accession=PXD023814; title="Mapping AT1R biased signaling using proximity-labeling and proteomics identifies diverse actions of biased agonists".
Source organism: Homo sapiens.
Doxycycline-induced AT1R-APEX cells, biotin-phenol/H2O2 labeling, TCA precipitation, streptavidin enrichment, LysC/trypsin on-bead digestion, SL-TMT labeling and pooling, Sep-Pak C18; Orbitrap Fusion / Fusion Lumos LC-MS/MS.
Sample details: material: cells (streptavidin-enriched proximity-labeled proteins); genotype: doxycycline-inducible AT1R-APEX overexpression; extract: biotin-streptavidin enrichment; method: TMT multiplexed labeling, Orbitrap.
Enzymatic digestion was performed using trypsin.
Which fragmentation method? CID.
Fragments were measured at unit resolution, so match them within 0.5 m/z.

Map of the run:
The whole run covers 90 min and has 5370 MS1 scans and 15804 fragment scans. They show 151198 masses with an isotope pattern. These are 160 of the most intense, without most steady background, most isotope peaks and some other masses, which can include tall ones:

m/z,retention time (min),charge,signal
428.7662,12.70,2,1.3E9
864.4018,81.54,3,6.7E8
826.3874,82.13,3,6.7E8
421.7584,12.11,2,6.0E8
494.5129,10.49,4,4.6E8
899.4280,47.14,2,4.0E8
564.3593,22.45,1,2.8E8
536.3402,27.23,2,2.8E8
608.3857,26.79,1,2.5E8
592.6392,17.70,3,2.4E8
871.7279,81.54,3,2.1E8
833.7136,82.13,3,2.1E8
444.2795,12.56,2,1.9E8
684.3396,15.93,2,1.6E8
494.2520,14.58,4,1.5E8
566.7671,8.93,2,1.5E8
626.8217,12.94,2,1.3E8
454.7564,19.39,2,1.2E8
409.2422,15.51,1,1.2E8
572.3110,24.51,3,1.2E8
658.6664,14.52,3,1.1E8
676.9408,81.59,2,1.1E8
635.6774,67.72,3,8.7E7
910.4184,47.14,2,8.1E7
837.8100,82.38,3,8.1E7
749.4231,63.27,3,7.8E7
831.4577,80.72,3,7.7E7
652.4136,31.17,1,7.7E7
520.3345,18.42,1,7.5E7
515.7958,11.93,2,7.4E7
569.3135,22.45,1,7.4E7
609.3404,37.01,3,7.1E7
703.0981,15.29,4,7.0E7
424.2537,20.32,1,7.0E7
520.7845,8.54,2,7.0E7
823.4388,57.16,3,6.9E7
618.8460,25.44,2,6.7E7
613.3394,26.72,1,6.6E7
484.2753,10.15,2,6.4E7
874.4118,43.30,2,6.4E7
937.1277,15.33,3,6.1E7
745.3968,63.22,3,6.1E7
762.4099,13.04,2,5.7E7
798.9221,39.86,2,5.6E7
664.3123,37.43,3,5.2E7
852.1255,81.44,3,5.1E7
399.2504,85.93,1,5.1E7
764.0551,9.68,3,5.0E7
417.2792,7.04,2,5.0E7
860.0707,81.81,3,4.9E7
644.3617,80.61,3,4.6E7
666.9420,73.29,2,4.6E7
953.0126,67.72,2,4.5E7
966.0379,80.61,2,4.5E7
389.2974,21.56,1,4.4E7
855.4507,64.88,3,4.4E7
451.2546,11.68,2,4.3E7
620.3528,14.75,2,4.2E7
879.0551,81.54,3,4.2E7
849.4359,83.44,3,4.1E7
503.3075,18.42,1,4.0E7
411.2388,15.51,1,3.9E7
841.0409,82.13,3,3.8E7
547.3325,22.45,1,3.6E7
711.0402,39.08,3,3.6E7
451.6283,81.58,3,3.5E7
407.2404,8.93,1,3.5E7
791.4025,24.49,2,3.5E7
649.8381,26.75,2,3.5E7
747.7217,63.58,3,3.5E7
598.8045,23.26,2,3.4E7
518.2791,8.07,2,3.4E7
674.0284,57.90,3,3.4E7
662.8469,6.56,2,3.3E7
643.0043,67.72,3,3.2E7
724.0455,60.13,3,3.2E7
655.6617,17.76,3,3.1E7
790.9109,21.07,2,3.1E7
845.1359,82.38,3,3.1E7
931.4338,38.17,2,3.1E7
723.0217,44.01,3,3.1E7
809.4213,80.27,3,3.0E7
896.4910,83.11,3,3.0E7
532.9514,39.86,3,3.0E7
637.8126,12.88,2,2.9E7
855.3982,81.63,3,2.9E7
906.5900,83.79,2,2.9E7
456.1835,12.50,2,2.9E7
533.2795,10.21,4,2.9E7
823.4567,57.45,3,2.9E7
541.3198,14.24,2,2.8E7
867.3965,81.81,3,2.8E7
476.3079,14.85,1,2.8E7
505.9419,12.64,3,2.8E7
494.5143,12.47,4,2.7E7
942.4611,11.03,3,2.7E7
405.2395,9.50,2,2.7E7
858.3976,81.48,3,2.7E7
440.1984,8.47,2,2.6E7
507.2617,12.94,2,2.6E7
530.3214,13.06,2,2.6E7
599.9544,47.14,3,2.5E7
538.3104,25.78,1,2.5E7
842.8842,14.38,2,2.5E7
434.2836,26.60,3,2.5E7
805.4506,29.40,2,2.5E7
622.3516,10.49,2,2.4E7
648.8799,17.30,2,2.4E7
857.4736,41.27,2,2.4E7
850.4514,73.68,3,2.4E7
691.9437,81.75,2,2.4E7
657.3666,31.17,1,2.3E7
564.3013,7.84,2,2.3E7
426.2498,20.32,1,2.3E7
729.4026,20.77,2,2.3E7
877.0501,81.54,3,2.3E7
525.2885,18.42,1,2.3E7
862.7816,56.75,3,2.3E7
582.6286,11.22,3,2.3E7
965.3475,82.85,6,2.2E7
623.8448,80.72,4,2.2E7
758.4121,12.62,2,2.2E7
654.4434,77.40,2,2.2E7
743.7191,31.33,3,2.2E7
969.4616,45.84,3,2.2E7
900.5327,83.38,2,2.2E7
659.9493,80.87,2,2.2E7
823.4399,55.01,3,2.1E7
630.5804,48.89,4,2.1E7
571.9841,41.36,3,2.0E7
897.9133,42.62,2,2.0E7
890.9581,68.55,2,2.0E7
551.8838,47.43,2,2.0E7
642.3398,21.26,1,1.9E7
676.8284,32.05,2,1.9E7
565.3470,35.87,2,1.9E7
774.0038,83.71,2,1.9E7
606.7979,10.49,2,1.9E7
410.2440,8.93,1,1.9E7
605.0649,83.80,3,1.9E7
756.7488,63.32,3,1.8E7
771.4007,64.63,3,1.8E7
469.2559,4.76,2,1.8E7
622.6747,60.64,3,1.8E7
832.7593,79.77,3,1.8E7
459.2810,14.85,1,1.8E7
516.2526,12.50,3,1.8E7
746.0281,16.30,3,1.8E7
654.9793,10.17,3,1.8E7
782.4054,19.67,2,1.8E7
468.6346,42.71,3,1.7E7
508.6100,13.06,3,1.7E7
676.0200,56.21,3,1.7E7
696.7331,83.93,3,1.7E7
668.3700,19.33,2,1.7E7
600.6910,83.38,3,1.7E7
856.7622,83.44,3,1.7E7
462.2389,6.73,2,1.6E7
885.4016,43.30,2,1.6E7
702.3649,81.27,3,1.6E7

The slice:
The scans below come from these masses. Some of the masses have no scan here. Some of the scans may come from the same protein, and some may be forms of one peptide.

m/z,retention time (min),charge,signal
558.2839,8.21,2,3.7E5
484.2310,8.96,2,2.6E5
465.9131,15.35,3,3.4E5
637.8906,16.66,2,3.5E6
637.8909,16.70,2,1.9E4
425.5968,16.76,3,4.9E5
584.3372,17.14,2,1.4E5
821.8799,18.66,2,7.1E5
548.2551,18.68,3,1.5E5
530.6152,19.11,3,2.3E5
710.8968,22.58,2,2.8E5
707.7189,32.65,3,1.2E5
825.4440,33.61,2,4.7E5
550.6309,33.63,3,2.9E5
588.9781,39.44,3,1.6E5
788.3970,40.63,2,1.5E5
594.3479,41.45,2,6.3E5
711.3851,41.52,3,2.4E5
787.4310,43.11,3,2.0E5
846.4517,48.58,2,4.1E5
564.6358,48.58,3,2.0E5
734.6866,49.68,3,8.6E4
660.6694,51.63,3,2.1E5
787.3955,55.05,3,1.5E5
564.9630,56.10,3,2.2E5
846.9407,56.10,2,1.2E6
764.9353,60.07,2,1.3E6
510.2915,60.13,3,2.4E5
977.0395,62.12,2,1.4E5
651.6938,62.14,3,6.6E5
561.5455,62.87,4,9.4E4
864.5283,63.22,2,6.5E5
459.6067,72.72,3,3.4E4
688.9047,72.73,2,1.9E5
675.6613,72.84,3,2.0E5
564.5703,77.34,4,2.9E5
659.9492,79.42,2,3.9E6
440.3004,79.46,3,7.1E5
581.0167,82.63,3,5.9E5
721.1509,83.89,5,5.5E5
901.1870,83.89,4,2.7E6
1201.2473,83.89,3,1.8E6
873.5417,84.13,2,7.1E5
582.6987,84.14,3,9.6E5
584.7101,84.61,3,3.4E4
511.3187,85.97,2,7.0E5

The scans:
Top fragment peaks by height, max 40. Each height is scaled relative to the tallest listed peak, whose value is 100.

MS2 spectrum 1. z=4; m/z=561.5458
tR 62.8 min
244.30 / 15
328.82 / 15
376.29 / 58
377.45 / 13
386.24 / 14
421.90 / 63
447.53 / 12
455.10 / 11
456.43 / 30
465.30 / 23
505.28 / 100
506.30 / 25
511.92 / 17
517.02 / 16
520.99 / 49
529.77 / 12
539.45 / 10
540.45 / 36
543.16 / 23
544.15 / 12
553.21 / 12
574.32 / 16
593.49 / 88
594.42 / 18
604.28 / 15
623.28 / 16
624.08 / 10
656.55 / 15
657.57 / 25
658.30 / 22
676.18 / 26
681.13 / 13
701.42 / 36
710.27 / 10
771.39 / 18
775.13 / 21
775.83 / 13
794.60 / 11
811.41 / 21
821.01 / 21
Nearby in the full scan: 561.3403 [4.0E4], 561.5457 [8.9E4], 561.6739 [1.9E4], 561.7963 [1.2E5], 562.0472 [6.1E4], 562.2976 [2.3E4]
Best hit: (+229.16)-VTLLDASEYEC(+57.02)EVEK(+229.16) (confidence 99%)
Assignments: 376.29 y1, 377.45 y1 13C, 421.90 b6(2+), 456.43 b7-H2O(2+), 465.30 b7(2+), 505.28 y2, 506.30 y2 13C, 511.92 y6(2+), 520.99 b8-H2O(2+), 529.77 b8(2+), 543.16 b3, 593.49 y7(2+), 604.28 y3, 656.55 b4, 676.18 b10(2+), 701.42 y9(2+), 771.39 b5, 794.60 y11(2+)

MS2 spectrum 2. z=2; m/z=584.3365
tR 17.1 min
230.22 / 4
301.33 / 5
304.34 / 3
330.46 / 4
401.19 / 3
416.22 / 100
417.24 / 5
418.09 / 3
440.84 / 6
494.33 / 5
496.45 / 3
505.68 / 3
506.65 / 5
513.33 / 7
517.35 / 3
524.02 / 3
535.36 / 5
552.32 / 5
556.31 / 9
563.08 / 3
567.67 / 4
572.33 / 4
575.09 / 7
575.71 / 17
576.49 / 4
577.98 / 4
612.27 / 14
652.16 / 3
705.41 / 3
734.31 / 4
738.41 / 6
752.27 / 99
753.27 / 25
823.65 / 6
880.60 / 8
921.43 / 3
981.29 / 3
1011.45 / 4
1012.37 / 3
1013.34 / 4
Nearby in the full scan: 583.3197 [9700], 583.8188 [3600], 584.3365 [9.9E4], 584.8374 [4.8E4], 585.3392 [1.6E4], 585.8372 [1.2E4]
Best hit: (+229.16)-ADPVPNGLR (confidence 99%)
Assignments: 230.22 y4(2+), 301.33 b1, 416.22 b2, 417.24 b2 13C, 513.33 b3, 556.31 y5, 612.27 b4, 752.27 y7, 753.27 y7 13C, 823.65 b6, 880.60 b7

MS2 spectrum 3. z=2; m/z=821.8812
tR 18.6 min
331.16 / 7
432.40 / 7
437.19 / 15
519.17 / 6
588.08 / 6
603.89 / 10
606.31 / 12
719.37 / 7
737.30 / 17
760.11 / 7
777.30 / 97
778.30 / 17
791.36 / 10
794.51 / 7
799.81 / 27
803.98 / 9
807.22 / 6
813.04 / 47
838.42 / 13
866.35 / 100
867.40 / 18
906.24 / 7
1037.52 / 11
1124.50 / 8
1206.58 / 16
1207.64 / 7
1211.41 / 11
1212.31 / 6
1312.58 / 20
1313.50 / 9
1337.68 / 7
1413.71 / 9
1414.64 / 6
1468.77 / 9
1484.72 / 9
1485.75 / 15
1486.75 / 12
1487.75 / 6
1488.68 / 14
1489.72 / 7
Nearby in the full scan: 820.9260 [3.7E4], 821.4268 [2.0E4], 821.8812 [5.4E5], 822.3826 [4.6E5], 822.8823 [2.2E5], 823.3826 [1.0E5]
Best hit: (+229.16)-TTSSMEPNEMMR (confidence 99%)
Assignments: 331.16 b1, 432.40 b2, 437.19 y3, 588.08 b4-H2O, 606.31 b4, 719.37 b5-H2O, 737.30 b5, 760.11 y6-NH3, 777.30 y6, 778.30 y6 13C, 813.04 precursor-H2O(2+), 838.42 a6, 866.35 b6, 867.40 b6 13C, 906.24 y7, 1037.52 y8, 1124.50 y9, 1206.58 b9, 1207.64 b9 13C, 1211.41 y10, 1212.31 y10 13C, 1312.58 y11, 1313.50 y11 13C, 1337.68 b10, 1468.77 b11

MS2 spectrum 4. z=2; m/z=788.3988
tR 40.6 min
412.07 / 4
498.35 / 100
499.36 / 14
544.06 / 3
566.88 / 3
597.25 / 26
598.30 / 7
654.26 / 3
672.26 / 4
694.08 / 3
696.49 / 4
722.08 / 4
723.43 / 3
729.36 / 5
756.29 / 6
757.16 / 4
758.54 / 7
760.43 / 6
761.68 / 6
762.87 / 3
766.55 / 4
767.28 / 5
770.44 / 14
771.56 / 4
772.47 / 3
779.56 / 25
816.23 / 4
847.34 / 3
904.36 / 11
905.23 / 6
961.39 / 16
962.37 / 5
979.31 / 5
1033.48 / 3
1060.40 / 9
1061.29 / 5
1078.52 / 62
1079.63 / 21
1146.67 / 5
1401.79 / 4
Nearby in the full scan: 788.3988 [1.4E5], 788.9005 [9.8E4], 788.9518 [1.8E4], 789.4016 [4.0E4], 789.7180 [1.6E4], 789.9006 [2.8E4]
Best hit: no reliable match

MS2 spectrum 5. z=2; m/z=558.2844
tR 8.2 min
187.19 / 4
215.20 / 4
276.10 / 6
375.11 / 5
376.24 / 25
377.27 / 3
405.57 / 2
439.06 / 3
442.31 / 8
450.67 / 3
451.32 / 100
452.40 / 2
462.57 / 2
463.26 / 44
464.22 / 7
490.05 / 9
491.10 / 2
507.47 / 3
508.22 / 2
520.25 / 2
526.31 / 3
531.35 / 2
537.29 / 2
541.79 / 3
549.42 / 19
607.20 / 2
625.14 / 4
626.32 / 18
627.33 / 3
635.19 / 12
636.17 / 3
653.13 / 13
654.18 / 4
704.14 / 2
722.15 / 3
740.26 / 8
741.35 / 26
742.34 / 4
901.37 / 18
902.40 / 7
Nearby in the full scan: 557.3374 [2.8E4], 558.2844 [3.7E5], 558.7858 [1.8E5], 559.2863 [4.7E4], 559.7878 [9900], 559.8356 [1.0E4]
Best hit: TLC(+57.02)DYSK(+229.16) (confidence 99%)
Assignments: 187.19 a2, 215.20 b2, 375.11 b3, 376.24 y1, 377.27 y1 13C, 442.31 y5-H2O(2+), 451.32 y5(2+), 463.26 y2, 464.22 y2 13C, 490.05 b4, 491.10 b4 13C, 549.42 precursor-H2O(2+), 625.14 a5, 626.32 y3, 627.33 y3 13C, 635.19 b5-H2O, 636.17 b5-H2O 13C, 653.13 b5, 654.18 b5 13C, 722.15 b6-H2O, 740.26 b6, 741.35 y4, 742.34 y4 13C, 901.37 y5, 902.40 y5 13C

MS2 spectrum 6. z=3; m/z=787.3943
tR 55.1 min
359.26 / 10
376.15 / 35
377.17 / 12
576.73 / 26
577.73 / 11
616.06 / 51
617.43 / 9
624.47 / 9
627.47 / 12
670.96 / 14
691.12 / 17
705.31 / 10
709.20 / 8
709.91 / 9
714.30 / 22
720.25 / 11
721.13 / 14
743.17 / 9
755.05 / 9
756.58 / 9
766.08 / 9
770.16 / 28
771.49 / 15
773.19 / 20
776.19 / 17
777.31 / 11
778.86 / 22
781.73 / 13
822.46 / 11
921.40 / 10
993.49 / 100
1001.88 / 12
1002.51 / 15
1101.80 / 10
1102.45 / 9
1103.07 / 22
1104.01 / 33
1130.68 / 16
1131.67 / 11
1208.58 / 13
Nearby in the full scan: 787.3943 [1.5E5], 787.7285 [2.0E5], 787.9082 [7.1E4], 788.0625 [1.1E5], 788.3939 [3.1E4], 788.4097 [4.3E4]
Best hit: (+229.16)-ELQSQISDTSVVLSMDNSR plus a sodium ion in place of a proton (+21.982 Da), site not determined (confidence 40%)
Assignments: 359.26 b1, 376.15 y3, 377.17 y3 13C, 627.47 b9(2+), 670.96 b10(2+), 709.20 y6, 720.25 b11(2+), 770.16 b12(2+), 781.73 precursor-H2O(3+), 822.46 y7, 921.40 y8, 993.49 b16(2+), 1001.88 y18(2+), 1208.58 y11

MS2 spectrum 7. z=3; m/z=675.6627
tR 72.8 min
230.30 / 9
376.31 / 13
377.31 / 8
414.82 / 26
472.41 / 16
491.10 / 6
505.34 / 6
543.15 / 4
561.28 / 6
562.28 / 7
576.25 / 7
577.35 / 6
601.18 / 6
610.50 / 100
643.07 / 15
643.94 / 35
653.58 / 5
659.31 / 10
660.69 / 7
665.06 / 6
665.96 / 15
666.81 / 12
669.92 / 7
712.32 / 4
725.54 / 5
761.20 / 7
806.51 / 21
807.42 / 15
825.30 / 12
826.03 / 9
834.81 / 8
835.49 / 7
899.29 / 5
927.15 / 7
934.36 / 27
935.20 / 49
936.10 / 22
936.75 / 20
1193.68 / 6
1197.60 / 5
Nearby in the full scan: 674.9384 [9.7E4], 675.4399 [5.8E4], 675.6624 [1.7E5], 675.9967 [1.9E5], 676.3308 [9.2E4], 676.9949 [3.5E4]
Best hit: unknown

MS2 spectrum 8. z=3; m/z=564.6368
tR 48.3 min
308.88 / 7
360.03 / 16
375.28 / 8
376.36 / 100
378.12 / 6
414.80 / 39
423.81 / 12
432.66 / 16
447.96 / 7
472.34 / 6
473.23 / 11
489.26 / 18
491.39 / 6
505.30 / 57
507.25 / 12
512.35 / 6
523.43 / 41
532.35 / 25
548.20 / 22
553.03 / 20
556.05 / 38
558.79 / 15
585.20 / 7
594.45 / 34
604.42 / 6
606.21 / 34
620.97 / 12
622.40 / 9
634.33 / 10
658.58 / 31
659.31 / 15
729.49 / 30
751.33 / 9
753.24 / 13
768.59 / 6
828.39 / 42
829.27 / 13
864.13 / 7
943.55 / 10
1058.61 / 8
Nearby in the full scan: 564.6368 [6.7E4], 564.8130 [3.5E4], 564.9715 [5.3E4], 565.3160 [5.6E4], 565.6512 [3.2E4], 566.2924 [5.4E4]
Best hit: (+229.16)-LEWAVDDEEK(+229.16) (confidence 99%)
Assignments: 375.28 y4(2+), 376.36 y1, 414.80 b5(2+), 423.81 y5-H2O(2+), 432.66 y5(2+), 472.34 b2, 473.23 y6-H2O(2+), 505.30 y2, 558.79 precursor-H2O(3+), 585.20 b8-H2O(2+), 594.45 b8(2+), 634.33 y3, 659.31 b9(2+), 729.49 b4, 828.39 b5, 829.27 b5 13C, 943.55 b6, 1058.61 b7

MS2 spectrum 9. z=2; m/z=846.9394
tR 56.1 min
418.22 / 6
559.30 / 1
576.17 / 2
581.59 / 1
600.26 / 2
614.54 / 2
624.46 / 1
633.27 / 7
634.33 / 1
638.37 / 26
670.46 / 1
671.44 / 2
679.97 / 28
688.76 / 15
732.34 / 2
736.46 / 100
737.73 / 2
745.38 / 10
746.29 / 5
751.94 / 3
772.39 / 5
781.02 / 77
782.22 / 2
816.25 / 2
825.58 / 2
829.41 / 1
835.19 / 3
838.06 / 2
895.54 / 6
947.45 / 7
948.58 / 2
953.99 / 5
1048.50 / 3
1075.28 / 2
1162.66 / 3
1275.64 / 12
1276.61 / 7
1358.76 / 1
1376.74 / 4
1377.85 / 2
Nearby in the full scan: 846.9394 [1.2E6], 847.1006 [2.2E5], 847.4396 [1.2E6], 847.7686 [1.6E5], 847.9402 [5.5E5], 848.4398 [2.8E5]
Best hit: (+229.16)-SELEC(+57.02)VTNITLAN (confidence 90%)
Assignments: 838.06 precursor-H2O(2+), 947.45 b6, 948.58 b6 13C, 1048.50 b7, 1162.66 b8, 1275.64 b9, 1276.61 b9 13C

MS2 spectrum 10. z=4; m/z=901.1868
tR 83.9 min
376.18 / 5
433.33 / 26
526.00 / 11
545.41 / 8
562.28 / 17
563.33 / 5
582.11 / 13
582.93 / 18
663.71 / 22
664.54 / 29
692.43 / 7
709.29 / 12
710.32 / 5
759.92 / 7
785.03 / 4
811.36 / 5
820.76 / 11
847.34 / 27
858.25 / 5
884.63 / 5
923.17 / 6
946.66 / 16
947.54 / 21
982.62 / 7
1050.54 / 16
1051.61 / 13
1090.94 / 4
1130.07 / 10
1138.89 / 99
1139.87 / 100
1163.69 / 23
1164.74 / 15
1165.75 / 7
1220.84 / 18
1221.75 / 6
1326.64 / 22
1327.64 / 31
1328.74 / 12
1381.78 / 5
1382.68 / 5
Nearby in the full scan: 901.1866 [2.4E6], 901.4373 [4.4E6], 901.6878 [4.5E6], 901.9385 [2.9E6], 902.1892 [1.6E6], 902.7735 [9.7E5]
Best hit: (+229.16)-SDLFQDDLYPDTAGPEAALEAEEWFEGK(+229.16) (confidence 90%)
Assignments: 376.18 y1, 433.33 y2, 526.00 b7(2+), 545.41 b3, 562.28 y3, 563.33 y3 13C, 709.29 y4, 710.32 y4 13C, 820.76 b12(2+) or b5, 884.63 b14(2+), 946.66 y15(2+), 1050.54 b7, 1051.61 b7 13C, 1138.89 y19(2+), 1163.69 b8, 1164.74 b8 13C, 1326.64 b9, 1382.68 y23-H2O(2+)

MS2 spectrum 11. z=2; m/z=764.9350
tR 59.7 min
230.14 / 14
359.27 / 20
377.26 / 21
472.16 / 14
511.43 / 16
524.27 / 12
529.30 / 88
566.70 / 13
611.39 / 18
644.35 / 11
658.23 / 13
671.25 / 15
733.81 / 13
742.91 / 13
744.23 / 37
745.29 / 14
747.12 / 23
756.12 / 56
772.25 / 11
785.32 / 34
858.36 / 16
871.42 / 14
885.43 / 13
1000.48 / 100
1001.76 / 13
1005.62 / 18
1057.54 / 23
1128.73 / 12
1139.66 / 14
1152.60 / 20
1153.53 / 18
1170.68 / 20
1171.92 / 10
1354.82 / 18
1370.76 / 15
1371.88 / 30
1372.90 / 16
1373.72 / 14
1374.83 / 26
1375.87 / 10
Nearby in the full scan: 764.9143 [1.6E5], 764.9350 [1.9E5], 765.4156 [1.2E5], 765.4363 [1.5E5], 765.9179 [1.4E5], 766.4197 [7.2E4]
Best hit: (+229.16)-ELGENLDQILR (confidence 99%)
Assignments: 359.27 b1, 472.16 b2, 511.43 b3-H2O or y4-H2O, 529.30 y4 or b3, 644.35 y5, 658.23 b4, 756.12 precursor-H2O(2+), 772.25 b5, 871.42 y7, 885.43 b6, 1000.48 y8, 1057.54 y9, 1152.60 y10-H2O, 1153.53 y10-H2O 13C, 1170.68 y10, 1354.82 b10

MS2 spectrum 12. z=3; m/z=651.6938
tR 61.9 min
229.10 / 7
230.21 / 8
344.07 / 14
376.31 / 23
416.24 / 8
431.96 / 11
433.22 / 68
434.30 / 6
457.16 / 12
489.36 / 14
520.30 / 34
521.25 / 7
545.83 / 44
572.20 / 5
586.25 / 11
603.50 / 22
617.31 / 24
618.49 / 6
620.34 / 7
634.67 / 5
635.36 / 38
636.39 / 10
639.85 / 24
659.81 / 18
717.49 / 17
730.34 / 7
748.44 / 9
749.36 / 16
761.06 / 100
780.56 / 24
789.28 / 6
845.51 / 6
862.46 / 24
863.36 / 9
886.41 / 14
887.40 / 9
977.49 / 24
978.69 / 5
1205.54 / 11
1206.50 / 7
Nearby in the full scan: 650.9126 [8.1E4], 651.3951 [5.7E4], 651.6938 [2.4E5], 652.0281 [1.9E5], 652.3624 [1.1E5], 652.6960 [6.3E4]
Best hit: (+229.16)-QVEYLDLDLDSGK(+229.16) (confidence 99%)
Assignments: 229.10 b2(2+), 376.31 y1, 416.24 y2-NH3, 431.96 y6(2+) or b5(2+), 433.22 y2, 434.30 y2 13C, 457.16 b2, 489.36 b6(2+), 520.30 y3, 521.25 y3 13C, 545.83 b7(2+), 586.25 b3, 603.50 b8(2+), 617.31 y4-H2O, 618.49 y4-H2O 13C, 635.36 y4, 636.39 y4 13C, 659.81 b9(2+), 717.49 b10(2+), 730.34 y5-H2O, 748.44 y5, 749.36 b4, 761.06 b11(2+), 780.56 b12-H2O(2+), 862.46 b5, 977.49 b6, 1205.54 b8, 1206.50 b8 13C

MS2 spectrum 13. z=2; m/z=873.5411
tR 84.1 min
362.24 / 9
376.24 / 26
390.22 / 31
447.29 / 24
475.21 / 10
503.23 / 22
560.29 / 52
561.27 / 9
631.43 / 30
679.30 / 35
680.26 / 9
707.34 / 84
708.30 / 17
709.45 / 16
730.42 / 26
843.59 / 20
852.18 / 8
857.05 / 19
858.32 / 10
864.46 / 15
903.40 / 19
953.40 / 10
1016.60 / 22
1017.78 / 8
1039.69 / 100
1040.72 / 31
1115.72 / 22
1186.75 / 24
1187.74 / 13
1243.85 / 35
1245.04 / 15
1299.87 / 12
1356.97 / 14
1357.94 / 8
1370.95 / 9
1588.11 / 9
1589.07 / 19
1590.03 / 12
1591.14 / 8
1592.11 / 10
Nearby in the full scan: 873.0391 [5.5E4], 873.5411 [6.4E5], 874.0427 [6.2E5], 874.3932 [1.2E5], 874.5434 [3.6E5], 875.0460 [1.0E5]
Best hit: (+229.16)-C(+57.02)IGFPVLVALAK(+229.16) (confidence 99%)
Assignments: 362.24 a1, 376.24 y1, 390.22 b1, 447.29 y2, 475.21 a2, 503.23 b2, 560.29 b3 or y3, 631.43 y4, 679.30 y11(2+) or a4, 707.34 b4, 708.30 b4 13C, 730.42 y5, 843.59 y6, 864.46 precursor-H2O(2+), 903.40 b6, 1016.60 b7, 1017.78 b7 13C, 1039.69 y8, 1040.72 y8 13C, 1115.72 b8, 1186.75 y9, 1187.74 y9 13C, 1243.85 y10, 1245.04 y10 13C, 1299.87 b10, 1356.97 y11, 1357.94 y11 13C

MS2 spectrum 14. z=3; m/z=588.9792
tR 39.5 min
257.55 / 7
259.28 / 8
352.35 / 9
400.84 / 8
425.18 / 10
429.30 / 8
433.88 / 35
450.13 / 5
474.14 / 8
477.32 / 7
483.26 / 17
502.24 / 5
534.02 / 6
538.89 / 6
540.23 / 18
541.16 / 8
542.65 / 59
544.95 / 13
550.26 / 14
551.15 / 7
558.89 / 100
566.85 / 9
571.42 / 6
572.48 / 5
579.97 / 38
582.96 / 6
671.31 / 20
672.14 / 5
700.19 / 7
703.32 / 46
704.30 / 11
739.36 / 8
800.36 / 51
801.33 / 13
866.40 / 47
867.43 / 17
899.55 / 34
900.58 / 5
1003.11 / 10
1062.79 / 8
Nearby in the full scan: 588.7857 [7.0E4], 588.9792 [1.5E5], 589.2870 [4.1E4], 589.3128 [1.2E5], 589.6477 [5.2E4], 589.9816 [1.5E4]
Best hit: (+229.16)-QAIEEVYYDHLR (confidence 99%)
Assignments: 352.35 y5(2+), 400.84 b5(2+), 425.18 y3, 429.30 b2, 433.88 y6(2+), 450.13 b6(2+), 474.14 y7-H2O(2+), 483.26 y7(2+), 538.89 y8-H2O(2+), 540.23 y4, 541.16 y4 13C, 582.96 precursor-H2O(3+), 671.31 b4, 672.14 b4 13C, 703.32 y5, 739.36 b10(2+), 800.36 b5, 801.33 b5 13C, 866.40 y6, 867.43 y6 13C, 899.55 b6, 900.58 b6 13C

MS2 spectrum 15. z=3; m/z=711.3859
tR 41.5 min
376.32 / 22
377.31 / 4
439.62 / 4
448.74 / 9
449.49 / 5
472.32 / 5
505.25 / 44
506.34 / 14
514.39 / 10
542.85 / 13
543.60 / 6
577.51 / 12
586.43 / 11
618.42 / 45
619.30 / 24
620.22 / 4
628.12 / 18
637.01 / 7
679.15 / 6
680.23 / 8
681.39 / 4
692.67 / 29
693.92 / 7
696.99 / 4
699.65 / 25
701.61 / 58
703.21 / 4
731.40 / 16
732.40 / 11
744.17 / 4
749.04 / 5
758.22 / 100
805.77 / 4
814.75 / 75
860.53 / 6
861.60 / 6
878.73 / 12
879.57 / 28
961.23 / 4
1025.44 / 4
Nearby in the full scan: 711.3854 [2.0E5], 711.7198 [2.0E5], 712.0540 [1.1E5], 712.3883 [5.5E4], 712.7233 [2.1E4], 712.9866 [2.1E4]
Best hit: (+229.16)-LEAHSEMGSTEILEK(+229.16) (confidence 99%)
Assignments: 376.32 y1, 377.31 y1 13C, 448.74 b6(2+), 472.32 b2, 505.25 y2, 506.34 y2 13C, 514.39 b7(2+), 542.85 b8(2+), 577.51 b9-H2O(2+), 586.43 b9(2+), 618.42 y3, 619.30 y3 13C, 637.01 b10(2+), 680.23 b4, 681.39 b4 13C, 701.61 b11(2+), 731.40 y4, 758.22 b12(2+), 814.75 b13(2+), 860.53 y5, 878.73 b14(2+)

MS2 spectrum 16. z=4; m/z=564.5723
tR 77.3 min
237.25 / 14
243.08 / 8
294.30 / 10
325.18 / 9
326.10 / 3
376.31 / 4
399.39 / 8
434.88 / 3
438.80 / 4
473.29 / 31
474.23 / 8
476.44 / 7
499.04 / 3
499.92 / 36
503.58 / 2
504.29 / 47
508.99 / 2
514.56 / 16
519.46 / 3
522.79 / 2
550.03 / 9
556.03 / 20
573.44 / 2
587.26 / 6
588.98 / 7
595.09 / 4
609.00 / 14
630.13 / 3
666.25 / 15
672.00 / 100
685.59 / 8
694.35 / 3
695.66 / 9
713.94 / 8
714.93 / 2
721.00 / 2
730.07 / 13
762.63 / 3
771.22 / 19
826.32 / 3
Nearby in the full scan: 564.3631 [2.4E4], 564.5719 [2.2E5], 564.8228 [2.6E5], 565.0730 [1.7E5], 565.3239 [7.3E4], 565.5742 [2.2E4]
Best hit: unidentified

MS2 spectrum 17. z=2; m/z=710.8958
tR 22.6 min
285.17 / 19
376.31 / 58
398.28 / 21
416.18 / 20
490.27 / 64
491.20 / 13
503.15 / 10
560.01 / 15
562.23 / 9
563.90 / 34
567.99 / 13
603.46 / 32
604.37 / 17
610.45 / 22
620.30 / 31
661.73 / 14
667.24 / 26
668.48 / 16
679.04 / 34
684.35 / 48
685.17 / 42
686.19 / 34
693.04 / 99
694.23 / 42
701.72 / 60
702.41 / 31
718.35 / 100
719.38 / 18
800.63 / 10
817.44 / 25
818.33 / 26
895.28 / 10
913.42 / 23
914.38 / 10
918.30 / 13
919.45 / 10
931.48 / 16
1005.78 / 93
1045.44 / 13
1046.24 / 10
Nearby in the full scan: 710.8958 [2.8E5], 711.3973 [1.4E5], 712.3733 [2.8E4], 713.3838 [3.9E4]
Best hit: SNTISTVDLNK(+229.16) (confidence 99%)
Assignments: 285.17 b3-H2O, 376.31 y1, 398.28 b4-H2O, 416.18 b4, 490.27 y2, 491.20 y2 13C, 503.15 b5, 560.01 y8(2+), 603.46 y3, 610.45 y9(2+), 701.72 precursor-H2O(2+), 718.35 y4, 719.38 y4 13C, 817.44 y5, 818.33 b8, 913.42 b9-H2O, 931.48 b9, 1045.44 b10

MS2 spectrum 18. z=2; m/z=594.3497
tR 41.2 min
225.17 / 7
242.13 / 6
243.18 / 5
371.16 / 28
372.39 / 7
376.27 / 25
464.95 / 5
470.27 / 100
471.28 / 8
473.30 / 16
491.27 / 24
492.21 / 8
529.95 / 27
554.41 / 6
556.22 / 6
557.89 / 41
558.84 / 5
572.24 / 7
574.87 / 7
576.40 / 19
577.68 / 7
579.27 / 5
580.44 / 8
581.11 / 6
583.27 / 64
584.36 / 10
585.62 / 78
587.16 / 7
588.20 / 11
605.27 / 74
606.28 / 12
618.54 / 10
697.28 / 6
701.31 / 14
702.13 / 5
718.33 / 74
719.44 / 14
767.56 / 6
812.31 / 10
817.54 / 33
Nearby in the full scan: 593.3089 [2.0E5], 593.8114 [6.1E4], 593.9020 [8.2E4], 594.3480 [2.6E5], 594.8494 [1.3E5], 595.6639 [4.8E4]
Best hit: (+42.01)-SLQVLNDK(+229.16) (confidence 99%)
Assignments: 225.17 b2-H2O, 371.16 b3, 376.27 y1, 470.27 b4, 471.28 b4 13C, 473.30 y2-H2O or y6(2+), 491.27 y2, 492.21 y2 13C, 529.95 y7(2+), 583.27 b5, 584.36 b5 13C, 585.62 precursor-H2O(2+), 588.20 y3-NH3, 605.27 y3, 606.28 y3 13C, 697.28 b6, 701.31 y4-NH3, 702.13 y4-NH3 13C, 718.33 y4, 719.44 y4 13C, 812.31 b7, 817.54 y5

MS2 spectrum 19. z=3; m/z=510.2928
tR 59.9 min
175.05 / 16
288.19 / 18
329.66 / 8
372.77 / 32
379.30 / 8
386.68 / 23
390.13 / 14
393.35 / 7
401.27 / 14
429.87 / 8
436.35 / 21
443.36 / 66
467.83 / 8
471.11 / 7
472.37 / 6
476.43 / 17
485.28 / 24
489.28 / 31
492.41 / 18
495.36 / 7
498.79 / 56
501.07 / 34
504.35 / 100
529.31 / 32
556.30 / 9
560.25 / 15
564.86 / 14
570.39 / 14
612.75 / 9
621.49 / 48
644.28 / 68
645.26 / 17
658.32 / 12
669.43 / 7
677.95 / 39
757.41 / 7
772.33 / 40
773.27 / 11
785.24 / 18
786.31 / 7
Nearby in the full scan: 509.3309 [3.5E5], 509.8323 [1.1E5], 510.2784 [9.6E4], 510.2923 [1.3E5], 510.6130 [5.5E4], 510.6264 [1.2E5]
The same neutral mass as scan 11, at another charge and at about the same time. Shared peaks include that scan's b2, b4, b5 and y5.
Best hit: (+229.16)-ELGENLDQILR (confidence 99%)
Assignments: 175.05 y1, 288.19 y2, 329.66 b4(2+), 379.30 y6(2+), 386.68 b5(2+), 401.27 y3, 436.35 y7(2+), 443.36 b6(2+), 472.37 b2, 501.07 y8(2+) or b7(2+), 504.35 precursor-H2O(3+), 529.31 y4 or b3, 564.86 b8(2+), 621.49 b9(2+), 644.28 y5, 645.26 y5 13C, 658.32 b4, 677.95 b10(2+), 757.41 y6, 772.33 b5, 773.27 b5 13C

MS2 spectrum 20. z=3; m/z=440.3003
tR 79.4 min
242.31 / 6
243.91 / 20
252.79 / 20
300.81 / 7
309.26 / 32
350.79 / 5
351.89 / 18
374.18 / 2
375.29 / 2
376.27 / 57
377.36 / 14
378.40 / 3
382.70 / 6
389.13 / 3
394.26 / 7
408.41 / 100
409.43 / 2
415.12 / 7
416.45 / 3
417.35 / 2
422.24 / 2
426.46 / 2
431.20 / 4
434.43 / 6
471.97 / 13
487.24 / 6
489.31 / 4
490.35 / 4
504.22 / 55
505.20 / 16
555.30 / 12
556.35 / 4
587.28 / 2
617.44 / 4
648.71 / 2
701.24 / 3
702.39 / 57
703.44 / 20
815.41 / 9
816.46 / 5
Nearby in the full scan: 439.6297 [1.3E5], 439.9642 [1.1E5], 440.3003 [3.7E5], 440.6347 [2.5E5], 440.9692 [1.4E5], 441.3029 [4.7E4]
Best hit: (+229.16)-IVLFLQK(+229.16) (confidence 99%)
Assignments: 252.79 y2(2+), 309.26 y3(2+), 351.89 b4(2+), 376.27 y1, 377.36 y1 13C, 382.70 y4(2+), 408.41 b5(2+), 471.97 b6(2+), 487.24 y2-NH3, 504.22 y2, 505.20 y2 13C, 555.30 b3, 556.35 b3 13C, 617.44 y3, 702.39 b4, 703.44 b4 13C, 815.41 b5, 816.46 b5 13C

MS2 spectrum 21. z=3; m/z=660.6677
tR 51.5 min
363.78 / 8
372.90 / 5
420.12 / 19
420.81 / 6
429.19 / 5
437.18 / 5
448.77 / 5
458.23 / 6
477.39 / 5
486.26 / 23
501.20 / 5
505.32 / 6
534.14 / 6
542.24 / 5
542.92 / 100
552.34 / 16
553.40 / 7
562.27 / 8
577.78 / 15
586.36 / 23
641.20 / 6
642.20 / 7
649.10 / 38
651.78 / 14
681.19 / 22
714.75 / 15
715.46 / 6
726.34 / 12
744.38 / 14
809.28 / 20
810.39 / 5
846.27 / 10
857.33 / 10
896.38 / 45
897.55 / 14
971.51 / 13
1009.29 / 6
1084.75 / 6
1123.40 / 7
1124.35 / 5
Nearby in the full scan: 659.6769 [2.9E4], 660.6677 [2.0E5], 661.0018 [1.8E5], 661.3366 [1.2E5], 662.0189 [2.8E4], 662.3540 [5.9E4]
Best hit: (+229.16)-LDAQSLNLSQEDFDR (confidence 99%)
Assignments: 420.12 y3-NH3, 437.18 y3, 448.77 y7(2+), 458.23 b2, 477.39 b7-H2O(2+), 486.26 b7(2+), 501.20 a3, 505.32 y8(2+), 542.92 b8(2+), 552.34 y4, 553.40 y4 13C, 562.27 y9(2+), 586.36 b9(2+), 681.19 y5, 714.75 b11(2+), 726.34 y12(2+) or b5-H2O, 744.38 b5, 809.28 y6, 810.39 y6 13C, 846.27 b13(2+), 857.33 b6, 896.38 y7, 897.55 y7 13C, 971.51 b7, 1009.29 y8, 1084.75 b8, 1123.40 y9, 1124.35 y9 13C

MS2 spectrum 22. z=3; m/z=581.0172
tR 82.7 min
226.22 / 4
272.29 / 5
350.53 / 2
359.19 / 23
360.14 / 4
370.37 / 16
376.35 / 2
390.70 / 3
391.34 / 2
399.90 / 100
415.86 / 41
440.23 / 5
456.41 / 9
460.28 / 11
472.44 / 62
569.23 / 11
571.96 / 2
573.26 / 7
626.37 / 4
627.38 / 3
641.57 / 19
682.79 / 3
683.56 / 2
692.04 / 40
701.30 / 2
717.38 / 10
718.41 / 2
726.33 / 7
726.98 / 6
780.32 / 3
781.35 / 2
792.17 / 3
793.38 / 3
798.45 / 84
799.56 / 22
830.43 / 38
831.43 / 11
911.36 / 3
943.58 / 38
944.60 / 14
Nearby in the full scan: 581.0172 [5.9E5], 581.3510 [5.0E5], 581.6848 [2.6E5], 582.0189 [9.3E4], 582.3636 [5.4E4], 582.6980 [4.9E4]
Best hit: (+229.16)-ILTC(+57.02)LLPQLTSPR (confidence 99%)
Assignments: 272.29 y2, 359.19 y3, 360.14 y3 13C, 390.70 y7-H2O(2+), 399.90 y7(2+), 415.86 b5(2+), 456.41 y8(2+) or b2, 460.28 y4, 472.44 b6(2+), 573.26 y5, 641.57 b9(2+), 692.04 b10(2+), 701.30 y6, 717.38 b4, 718.41 b4 13C, 798.45 y7, 799.56 y7 13C, 830.43 b5, 831.43 b5 13C, 943.58 b6, 944.60 b6 13C

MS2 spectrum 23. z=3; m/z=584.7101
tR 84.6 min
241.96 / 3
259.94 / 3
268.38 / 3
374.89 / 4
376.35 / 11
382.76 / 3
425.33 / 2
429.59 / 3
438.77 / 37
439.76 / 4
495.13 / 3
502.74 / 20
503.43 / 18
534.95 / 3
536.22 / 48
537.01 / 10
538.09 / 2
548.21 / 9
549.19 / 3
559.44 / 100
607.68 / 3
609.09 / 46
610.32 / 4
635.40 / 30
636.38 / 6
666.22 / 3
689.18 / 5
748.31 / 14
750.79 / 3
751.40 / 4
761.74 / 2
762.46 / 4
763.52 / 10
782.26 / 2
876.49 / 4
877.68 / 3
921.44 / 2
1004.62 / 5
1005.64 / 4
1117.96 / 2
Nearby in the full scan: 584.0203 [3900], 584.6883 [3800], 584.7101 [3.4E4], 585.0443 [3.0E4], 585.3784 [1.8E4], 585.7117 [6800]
Best hit: (+229.16)-LLPPLLQIVC(+57.02)K(+229.16) (confidence 90%)
Assignments: 374.89 y4(2+), 376.35 y1, 438.77 y5(2+) or b6(2+), 495.13 y6(2+), 502.74 b7(2+), 536.22 y2, 559.44 b8(2+), 609.09 b9(2+), 635.40 y3, 636.38 y3 13C, 689.18 b10(2+), 748.31 y4, 763.52 b5, 1004.62 b7, 1005.64 b7 13C

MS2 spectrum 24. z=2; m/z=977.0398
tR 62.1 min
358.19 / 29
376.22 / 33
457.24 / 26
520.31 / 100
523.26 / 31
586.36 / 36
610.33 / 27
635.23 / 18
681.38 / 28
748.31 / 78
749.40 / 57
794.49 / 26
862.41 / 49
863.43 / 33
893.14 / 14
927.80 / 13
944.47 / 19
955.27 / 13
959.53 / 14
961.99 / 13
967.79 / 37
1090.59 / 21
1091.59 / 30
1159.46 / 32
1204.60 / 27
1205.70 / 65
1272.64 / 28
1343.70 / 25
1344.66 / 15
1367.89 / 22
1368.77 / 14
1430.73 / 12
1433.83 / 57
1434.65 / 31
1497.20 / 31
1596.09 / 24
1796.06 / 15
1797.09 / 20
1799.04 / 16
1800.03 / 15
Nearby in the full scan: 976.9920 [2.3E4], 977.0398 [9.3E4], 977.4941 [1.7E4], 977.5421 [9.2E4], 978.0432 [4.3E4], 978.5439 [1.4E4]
The same neutral mass as scan 12, in a different charge state and at about the same time. The peaks in common include scan 12's b2, b3, b5, b8, y1, y3, y4 and y5.
Best hit: (+229.16)-QVEYLDLDLDSGK(+229.16) (confidence 99%)
Assignments: 358.19 b1, 376.22 y1, 457.24 b2, 520.31 y3, 586.36 b3, 635.23 y4, 748.31 y5, 862.41 b5, 863.43 y6, 959.53 b6-H2O or y7-NH3, 967.79 precursor-H2O(2+), 1090.59 b7, 1091.59 y8, 1204.60 y9, 1205.70 b8, 1367.89 y10, 1368.77 y10 13C, 1433.83 b10, 1434.65 b10 13C, 1596.09 y12

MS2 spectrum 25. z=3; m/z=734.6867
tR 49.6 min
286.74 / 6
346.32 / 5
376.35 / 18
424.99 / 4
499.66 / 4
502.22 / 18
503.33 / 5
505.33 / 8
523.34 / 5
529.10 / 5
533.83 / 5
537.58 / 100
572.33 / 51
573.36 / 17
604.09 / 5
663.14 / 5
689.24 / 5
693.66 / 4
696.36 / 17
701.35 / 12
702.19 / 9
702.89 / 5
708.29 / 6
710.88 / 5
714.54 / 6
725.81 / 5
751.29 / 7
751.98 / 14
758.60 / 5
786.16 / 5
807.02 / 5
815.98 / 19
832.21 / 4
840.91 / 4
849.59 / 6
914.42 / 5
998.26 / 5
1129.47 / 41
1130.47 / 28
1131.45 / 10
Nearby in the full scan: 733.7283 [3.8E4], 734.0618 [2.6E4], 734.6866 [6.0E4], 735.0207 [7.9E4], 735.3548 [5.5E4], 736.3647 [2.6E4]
Best hit: (+229.16)-GAC(+57.02)ST(+79.97)PDMPQFEPVK(+229.16) (confidence 60%); (+229.16)-GAC(+57.02)S(+79.97)TPDMPQFEPVK(+229.16) (confidence 35%)
Too few site-determining ions to place the modification firmly.
Assignments, taking the likeliest candidate: 286.74 y3(2+), 376.35 y1, 499.66 b7(2+), 537.58 y7(2+), 572.33 y3, 573.36 y3 13C, 701.35 y4, 751.29 b11(2+), 786.16 b5, 815.98 b12(2+), 998.26 b7, 1129.47 b8, 1130.47 b8 13C

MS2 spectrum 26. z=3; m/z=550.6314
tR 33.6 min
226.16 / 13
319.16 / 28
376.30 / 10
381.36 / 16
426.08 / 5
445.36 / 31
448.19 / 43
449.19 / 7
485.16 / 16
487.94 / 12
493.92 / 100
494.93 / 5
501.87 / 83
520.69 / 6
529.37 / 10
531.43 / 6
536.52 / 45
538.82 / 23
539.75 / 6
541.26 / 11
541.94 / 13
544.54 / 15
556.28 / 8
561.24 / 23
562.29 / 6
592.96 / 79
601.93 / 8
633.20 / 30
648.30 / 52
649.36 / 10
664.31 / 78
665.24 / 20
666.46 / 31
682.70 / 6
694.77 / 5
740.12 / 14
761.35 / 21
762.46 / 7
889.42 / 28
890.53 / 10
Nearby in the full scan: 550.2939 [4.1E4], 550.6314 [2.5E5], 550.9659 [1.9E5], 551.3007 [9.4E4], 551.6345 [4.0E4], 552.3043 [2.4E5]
Best hit: (+229.16)-EAYAPQISLEGSR (confidence 99%)
Assignments: 319.16 y3, 381.36 y7(2+), 445.36 y8(2+) or b6(2+), 448.19 y4, 449.19 y4 13C, 493.92 y9(2+), 501.87 b7(2+), 529.37 y10(2+), 536.52 b8-H2O(2+), 544.54 precursor-H2O(3+), 561.24 y5, 562.29 y5 13C, 592.96 b9-H2O(2+), 648.30 y6, 649.36 y6 13C, 664.31 b4, 665.24 b4 13C, 666.46 b10(2+), 694.77 b11(2+), 761.35 y7 or b5, 889.42 y8 or b6

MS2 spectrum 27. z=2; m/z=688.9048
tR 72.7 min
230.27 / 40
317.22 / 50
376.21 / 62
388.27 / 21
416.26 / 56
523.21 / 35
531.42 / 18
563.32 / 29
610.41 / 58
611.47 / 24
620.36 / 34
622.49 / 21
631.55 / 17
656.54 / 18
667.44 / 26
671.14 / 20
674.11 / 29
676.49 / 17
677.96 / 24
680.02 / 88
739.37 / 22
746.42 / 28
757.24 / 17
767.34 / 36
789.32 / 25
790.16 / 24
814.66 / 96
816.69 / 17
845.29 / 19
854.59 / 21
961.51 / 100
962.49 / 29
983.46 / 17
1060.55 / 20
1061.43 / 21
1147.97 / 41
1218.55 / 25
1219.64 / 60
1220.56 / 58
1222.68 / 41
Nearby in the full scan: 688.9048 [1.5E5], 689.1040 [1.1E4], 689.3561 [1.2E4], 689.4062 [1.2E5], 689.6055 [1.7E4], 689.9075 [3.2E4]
Best hit: (+229.16)-SVFGFSFK(+229.16) (confidence 99%)
Assignments: 317.22 b1, 376.21 y1, 388.27 a2, 416.26 b2, 523.21 y2, 563.32 b3, 610.41 y3, 611.47 y3 13C, 620.36 b4, 680.02 precursor-H2O(2+), 739.37 y4-H2O or a5, 767.34 b5, 854.59 b6, 961.51 y6, 962.49 y6 13C, 983.46 b7-H2O, 1060.55 y7

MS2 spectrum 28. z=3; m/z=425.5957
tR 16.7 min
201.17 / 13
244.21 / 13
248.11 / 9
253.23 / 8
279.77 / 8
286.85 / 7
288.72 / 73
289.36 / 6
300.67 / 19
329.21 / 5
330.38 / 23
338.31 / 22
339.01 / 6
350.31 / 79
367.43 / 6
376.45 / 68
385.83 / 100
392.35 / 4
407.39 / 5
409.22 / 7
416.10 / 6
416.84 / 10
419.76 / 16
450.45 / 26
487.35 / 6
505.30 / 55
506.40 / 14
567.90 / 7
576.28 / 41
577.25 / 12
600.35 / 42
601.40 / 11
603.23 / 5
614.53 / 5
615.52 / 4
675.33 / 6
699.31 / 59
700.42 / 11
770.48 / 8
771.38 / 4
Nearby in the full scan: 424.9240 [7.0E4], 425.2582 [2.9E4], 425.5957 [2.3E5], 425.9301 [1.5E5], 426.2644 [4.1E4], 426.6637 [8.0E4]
Best hit: (+229.16)-QEIVAEK(+229.16) (confidence 95%)
Assignments: 244.21 b2(2+) or y2-H2O(2+), 253.23 y2(2+), 288.72 y3(2+), 300.67 b3(2+), 329.21 y4-H2O(2+), 338.31 y4(2+), 350.31 b4(2+), 376.45 y1, 385.83 b5(2+), 419.76 precursor-H2O(3+), 450.45 b6(2+) or y6-H2O(2+), 505.30 y2, 506.40 y2 13C, 576.28 y3, 577.25 y3 13C, 600.35 b3, 601.40 b3 13C, 675.33 y4, 699.31 b4, 700.42 b4 13C, 770.48 b5, 771.38 b5 13C

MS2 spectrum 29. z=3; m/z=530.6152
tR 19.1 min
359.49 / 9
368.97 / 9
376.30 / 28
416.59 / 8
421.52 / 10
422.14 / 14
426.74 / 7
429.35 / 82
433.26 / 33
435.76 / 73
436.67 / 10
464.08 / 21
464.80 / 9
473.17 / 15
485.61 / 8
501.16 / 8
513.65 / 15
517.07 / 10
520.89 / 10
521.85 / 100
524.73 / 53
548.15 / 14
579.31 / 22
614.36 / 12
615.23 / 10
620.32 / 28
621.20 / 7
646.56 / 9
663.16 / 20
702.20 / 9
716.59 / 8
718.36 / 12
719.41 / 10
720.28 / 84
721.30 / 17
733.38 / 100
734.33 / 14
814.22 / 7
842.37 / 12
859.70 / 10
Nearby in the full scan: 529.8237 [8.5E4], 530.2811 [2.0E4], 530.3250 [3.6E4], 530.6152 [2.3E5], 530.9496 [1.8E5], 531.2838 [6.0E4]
Best hit: (+229.16)-ENFLHGDDGK(+229.16) (confidence 99%)
Assignments: 376.30 y1, 426.74 b5-H2O(2+), 429.35 y6(2+), 433.26 y2, 435.76 b5(2+), 473.17 b2, 485.61 y7(2+), 521.85 b7(2+), 524.73 precursor-H2O(3+), 548.15 y3, 579.31 b8(2+), 620.32 b3, 621.20 b3 13C, 663.16 y4, 720.28 y5, 721.30 y5 13C, 733.38 b4, 734.33 b4 13C

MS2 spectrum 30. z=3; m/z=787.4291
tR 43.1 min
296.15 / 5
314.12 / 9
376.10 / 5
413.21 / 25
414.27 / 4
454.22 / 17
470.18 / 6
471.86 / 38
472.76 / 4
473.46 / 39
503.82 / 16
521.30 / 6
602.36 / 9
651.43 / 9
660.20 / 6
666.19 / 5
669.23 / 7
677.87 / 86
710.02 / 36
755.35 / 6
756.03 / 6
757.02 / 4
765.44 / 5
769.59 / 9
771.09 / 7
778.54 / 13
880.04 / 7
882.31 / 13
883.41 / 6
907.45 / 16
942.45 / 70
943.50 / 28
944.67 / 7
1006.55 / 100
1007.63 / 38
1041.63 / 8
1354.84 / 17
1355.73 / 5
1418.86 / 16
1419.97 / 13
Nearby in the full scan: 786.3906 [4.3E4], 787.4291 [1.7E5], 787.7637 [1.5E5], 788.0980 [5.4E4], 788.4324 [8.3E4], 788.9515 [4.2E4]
Best hit: (+229.16)-TITYQAVPSEVPNEEPK(+229.16) (confidence 90%)
Assignments: 376.10 y1, 454.22 b6(2+), 471.86 y6(2+), 473.46 y2, 503.82 b7(2+), 521.30 y7(2+), 602.36 y3, 651.43 b10-H2O(2+), 677.87 y10(2+), 710.02 b11(2+), 880.04 b14(2+), 907.45 b6, 942.45 y6, 943.50 y6 13C, 1006.55 b7, 1007.63 b7 13C, 1041.63 y7, 1354.84 y10, 1355.73 y10 13C, 1418.86 b11, 1419.97 b11 13C

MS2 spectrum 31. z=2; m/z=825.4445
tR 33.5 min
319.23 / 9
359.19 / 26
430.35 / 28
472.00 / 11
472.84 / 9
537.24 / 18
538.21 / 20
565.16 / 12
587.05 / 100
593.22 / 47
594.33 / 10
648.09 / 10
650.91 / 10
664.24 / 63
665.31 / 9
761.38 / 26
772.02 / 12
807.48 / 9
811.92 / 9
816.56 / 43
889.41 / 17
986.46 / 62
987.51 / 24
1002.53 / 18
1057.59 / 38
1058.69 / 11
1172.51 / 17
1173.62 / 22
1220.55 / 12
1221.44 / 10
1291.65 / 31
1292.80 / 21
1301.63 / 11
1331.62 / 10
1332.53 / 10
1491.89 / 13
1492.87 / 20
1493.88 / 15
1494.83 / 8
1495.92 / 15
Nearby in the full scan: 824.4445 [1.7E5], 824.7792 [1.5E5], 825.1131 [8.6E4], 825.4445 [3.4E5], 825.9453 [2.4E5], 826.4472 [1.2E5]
Best hit: (+229.16)-EAYAPQISLEGSR (confidence 99%)
Assignments: 319.23 y3, 359.19 b1, 430.35 b2, 565.16 a3, 593.22 b3, 594.33 b3 13C, 664.24 b4, 665.31 b4 13C, 761.38 b5 or y7, 816.56 precursor-H2O(2+), 889.41 y8 or b6, 986.46 y9, 987.51 y9 13C, 1002.53 b7, 1057.59 y10, 1058.69 y10 13C, 1220.55 y11, 1221.44 y11 13C, 1291.65 y12, 1292.80 y12 13C, 1331.62 b10, 1332.53 b10 13C

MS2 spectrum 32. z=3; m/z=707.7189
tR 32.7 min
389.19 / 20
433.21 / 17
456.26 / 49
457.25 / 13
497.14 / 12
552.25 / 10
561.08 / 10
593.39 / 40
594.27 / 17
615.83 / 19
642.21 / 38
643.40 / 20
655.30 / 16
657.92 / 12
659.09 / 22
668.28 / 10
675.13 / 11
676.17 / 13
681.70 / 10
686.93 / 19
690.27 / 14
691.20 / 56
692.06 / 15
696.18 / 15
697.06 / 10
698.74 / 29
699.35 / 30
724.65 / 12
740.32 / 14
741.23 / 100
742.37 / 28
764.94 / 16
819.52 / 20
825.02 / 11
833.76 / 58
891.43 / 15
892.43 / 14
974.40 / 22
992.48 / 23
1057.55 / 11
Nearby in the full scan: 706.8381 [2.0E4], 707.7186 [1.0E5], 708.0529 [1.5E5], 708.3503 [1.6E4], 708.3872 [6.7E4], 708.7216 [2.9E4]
Best hit: (+229.16)-EPADVPYQTGQLHPAIR (confidence 99%)
Assignments: 456.26 y4, 457.25 y4 13C, 561.08 y10(2+), 593.39 y5, 594.27 y5 13C, 615.83 b9(2+), 642.21 b4, 643.40 b4 13C, 691.20 y12(2+), 699.35 b11-H2O(2+), 740.32 y13(2+), 741.23 b5, 742.37 b5 13C, 764.94 b12(2+), 833.76 y15(2+) or b13(2+), 891.43 y8, 992.48 y9

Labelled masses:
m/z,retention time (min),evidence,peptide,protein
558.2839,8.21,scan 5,TLC(+57.02)DYSK(+229.16),PRMT5
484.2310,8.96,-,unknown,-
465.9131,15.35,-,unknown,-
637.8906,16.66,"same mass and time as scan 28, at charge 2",(+229.16)-QEIVAEK(+229.16),CORO1C
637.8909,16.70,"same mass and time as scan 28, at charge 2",(+229.16)-QEIVAEK(+229.16),CORO1C
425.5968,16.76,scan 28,(+229.16)-QEIVAEK(+229.16),CORO1C
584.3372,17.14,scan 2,(+229.16)-ADPVPNGLR,SLC20A1
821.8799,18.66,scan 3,(+229.16)-TTSSMEPNEMMR,MARK2
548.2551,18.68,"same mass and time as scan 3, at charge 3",(+229.16)-TTSSMEPNEMMR,MARK2
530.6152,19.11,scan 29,(+229.16)-ENFLHGDDGK(+229.16),GARRE1
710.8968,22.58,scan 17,SNTISTVDLNK(+229.16),GAB1
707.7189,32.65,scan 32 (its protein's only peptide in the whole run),(+229.16)-EPADVPYQTGQLHPAIR,PTPRM (rests on one peptide)
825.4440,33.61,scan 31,(+229.16)-EAYAPQISLEGSR,GARRE1
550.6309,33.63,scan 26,(+229.16)-EAYAPQISLEGSR,GARRE1
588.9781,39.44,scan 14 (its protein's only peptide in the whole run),(+229.16)-QAIEEVYYDHLR,PHLDB1 (or a close relative) (rests on one peptide)
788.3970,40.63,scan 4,unknown,-
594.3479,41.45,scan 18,(+42.01)-SLQVLNDK(+229.16),TACC3
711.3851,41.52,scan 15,(+229.16)-LEAHSEMGSTEILEK(+229.16),PSD3
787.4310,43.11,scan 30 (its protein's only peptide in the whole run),(+229.16)-TITYQAVPSEVPNEEPK(+229.16),EIF2A (rests on one peptide)
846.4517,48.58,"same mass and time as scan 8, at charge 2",(+229.16)-LEWAVDDEEK(+229.16),PSD3
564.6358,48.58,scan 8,(+229.16)-LEWAVDDEEK(+229.16),PSD3
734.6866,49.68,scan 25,(+229.16)-GAC(+57.02)ST(+79.97)PDMPQFEPVK(+229.16) (site uncertain),EPB41L1
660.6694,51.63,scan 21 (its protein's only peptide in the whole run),(+229.16)-LDAQSLNLSQEDFDR,RABGEF1 (rests on one peptide)
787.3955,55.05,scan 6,"(+229.16)-ELQSQISDTSVVLSMDNSR, carrying a sodium ion in place of a proton (+21.982 Da) at an undetermined site (only a guess)","KRT8 (or a close relative), if the peptide is right"
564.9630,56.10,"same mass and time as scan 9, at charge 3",(+229.16)-SELEC(+57.02)VTNITLAN,WASF2
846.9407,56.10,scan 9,(+229.16)-SELEC(+57.02)VTNITLAN,WASF2
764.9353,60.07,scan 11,(+229.16)-ELGENLDQILR,IPO9
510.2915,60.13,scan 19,(+229.16)-ELGENLDQILR,IPO9
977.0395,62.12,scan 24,(+229.16)-QVEYLDLDLDSGK(+229.16),GAB1
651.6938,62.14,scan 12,(+229.16)-QVEYLDLDLDSGK(+229.16),GAB1
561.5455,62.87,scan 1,(+229.16)-VTLLDASEYEC(+57.02)EVEK(+229.16),EPB41L1
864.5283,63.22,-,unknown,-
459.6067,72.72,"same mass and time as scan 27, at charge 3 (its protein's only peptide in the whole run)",(+229.16)-SVFGFSFK(+229.16),TARS1 (rests on one peptide)
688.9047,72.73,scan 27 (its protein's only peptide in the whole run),(+229.16)-SVFGFSFK(+229.16),TARS1 (rests on one peptide)
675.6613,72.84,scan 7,unknown,-
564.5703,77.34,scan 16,unknown,-
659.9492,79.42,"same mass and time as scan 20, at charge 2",(+229.16)-IVLFLQK(+229.16),MYO1D
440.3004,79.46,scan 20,(+229.16)-IVLFLQK(+229.16),MYO1D
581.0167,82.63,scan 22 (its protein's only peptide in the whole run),(+229.16)-ILTC(+57.02)LLPQLTSPR,CAND1 (rests on one peptide)
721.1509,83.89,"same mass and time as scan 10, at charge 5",(+229.16)-SDLFQDDLYPDTAGPEAALEAEEWFEGK(+229.16),CORO1C
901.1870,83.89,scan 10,(+229.16)-SDLFQDDLYPDTAGPEAALEAEEWFEGK(+229.16),CORO1C
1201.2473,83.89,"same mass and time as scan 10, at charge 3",(+229.16)-SDLFQDDLYPDTAGPEAALEAEEWFEGK(+229.16),CORO1C
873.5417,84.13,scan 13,(+229.16)-C(+57.02)IGFPVLVALAK(+229.16),HM13
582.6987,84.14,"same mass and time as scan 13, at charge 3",(+229.16)-C(+57.02)IGFPVLVALAK(+229.16),HM13
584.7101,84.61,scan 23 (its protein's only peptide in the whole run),(+229.16)-LLPPLLQIVC(+57.02)K(+229.16),IPO4 (rests on one peptide)
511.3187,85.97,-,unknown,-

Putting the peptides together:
- Scans 1 and 25: 2 peptides of Band 4.1-like protein 1 (EPB41L1, Q9H4G0). These scans cover residues 101-115 and 682-696 of its 881 residues.
- Scans 8 and 15: 2 peptides of PH and SEC7 domain-containing protein 3 (PSD3, Q9NYI0). These scans cover residues 554-568 and 736-745 of its 1048 residues.
- Scans 10 and 28: 2 peptides of Coronin-1C (CORO1C, Q9ULV4). These scans cover residues 206-212 and 354-381 of its 474 residues.
- Scans 12, 17 and 24: 2 peptides of GRB2-associated-binding protein 1 (GAB1, Q13480). These scans cover residues 385-395 and 624-636 of its 694 residues.
- Scans 26, 29 and 31: 2 peptides of Granule associated Rac and RHOG effector protein 1 (GARRE1, O15063). These scans cover residues 433-445 and 624-633 of its 1070 residues.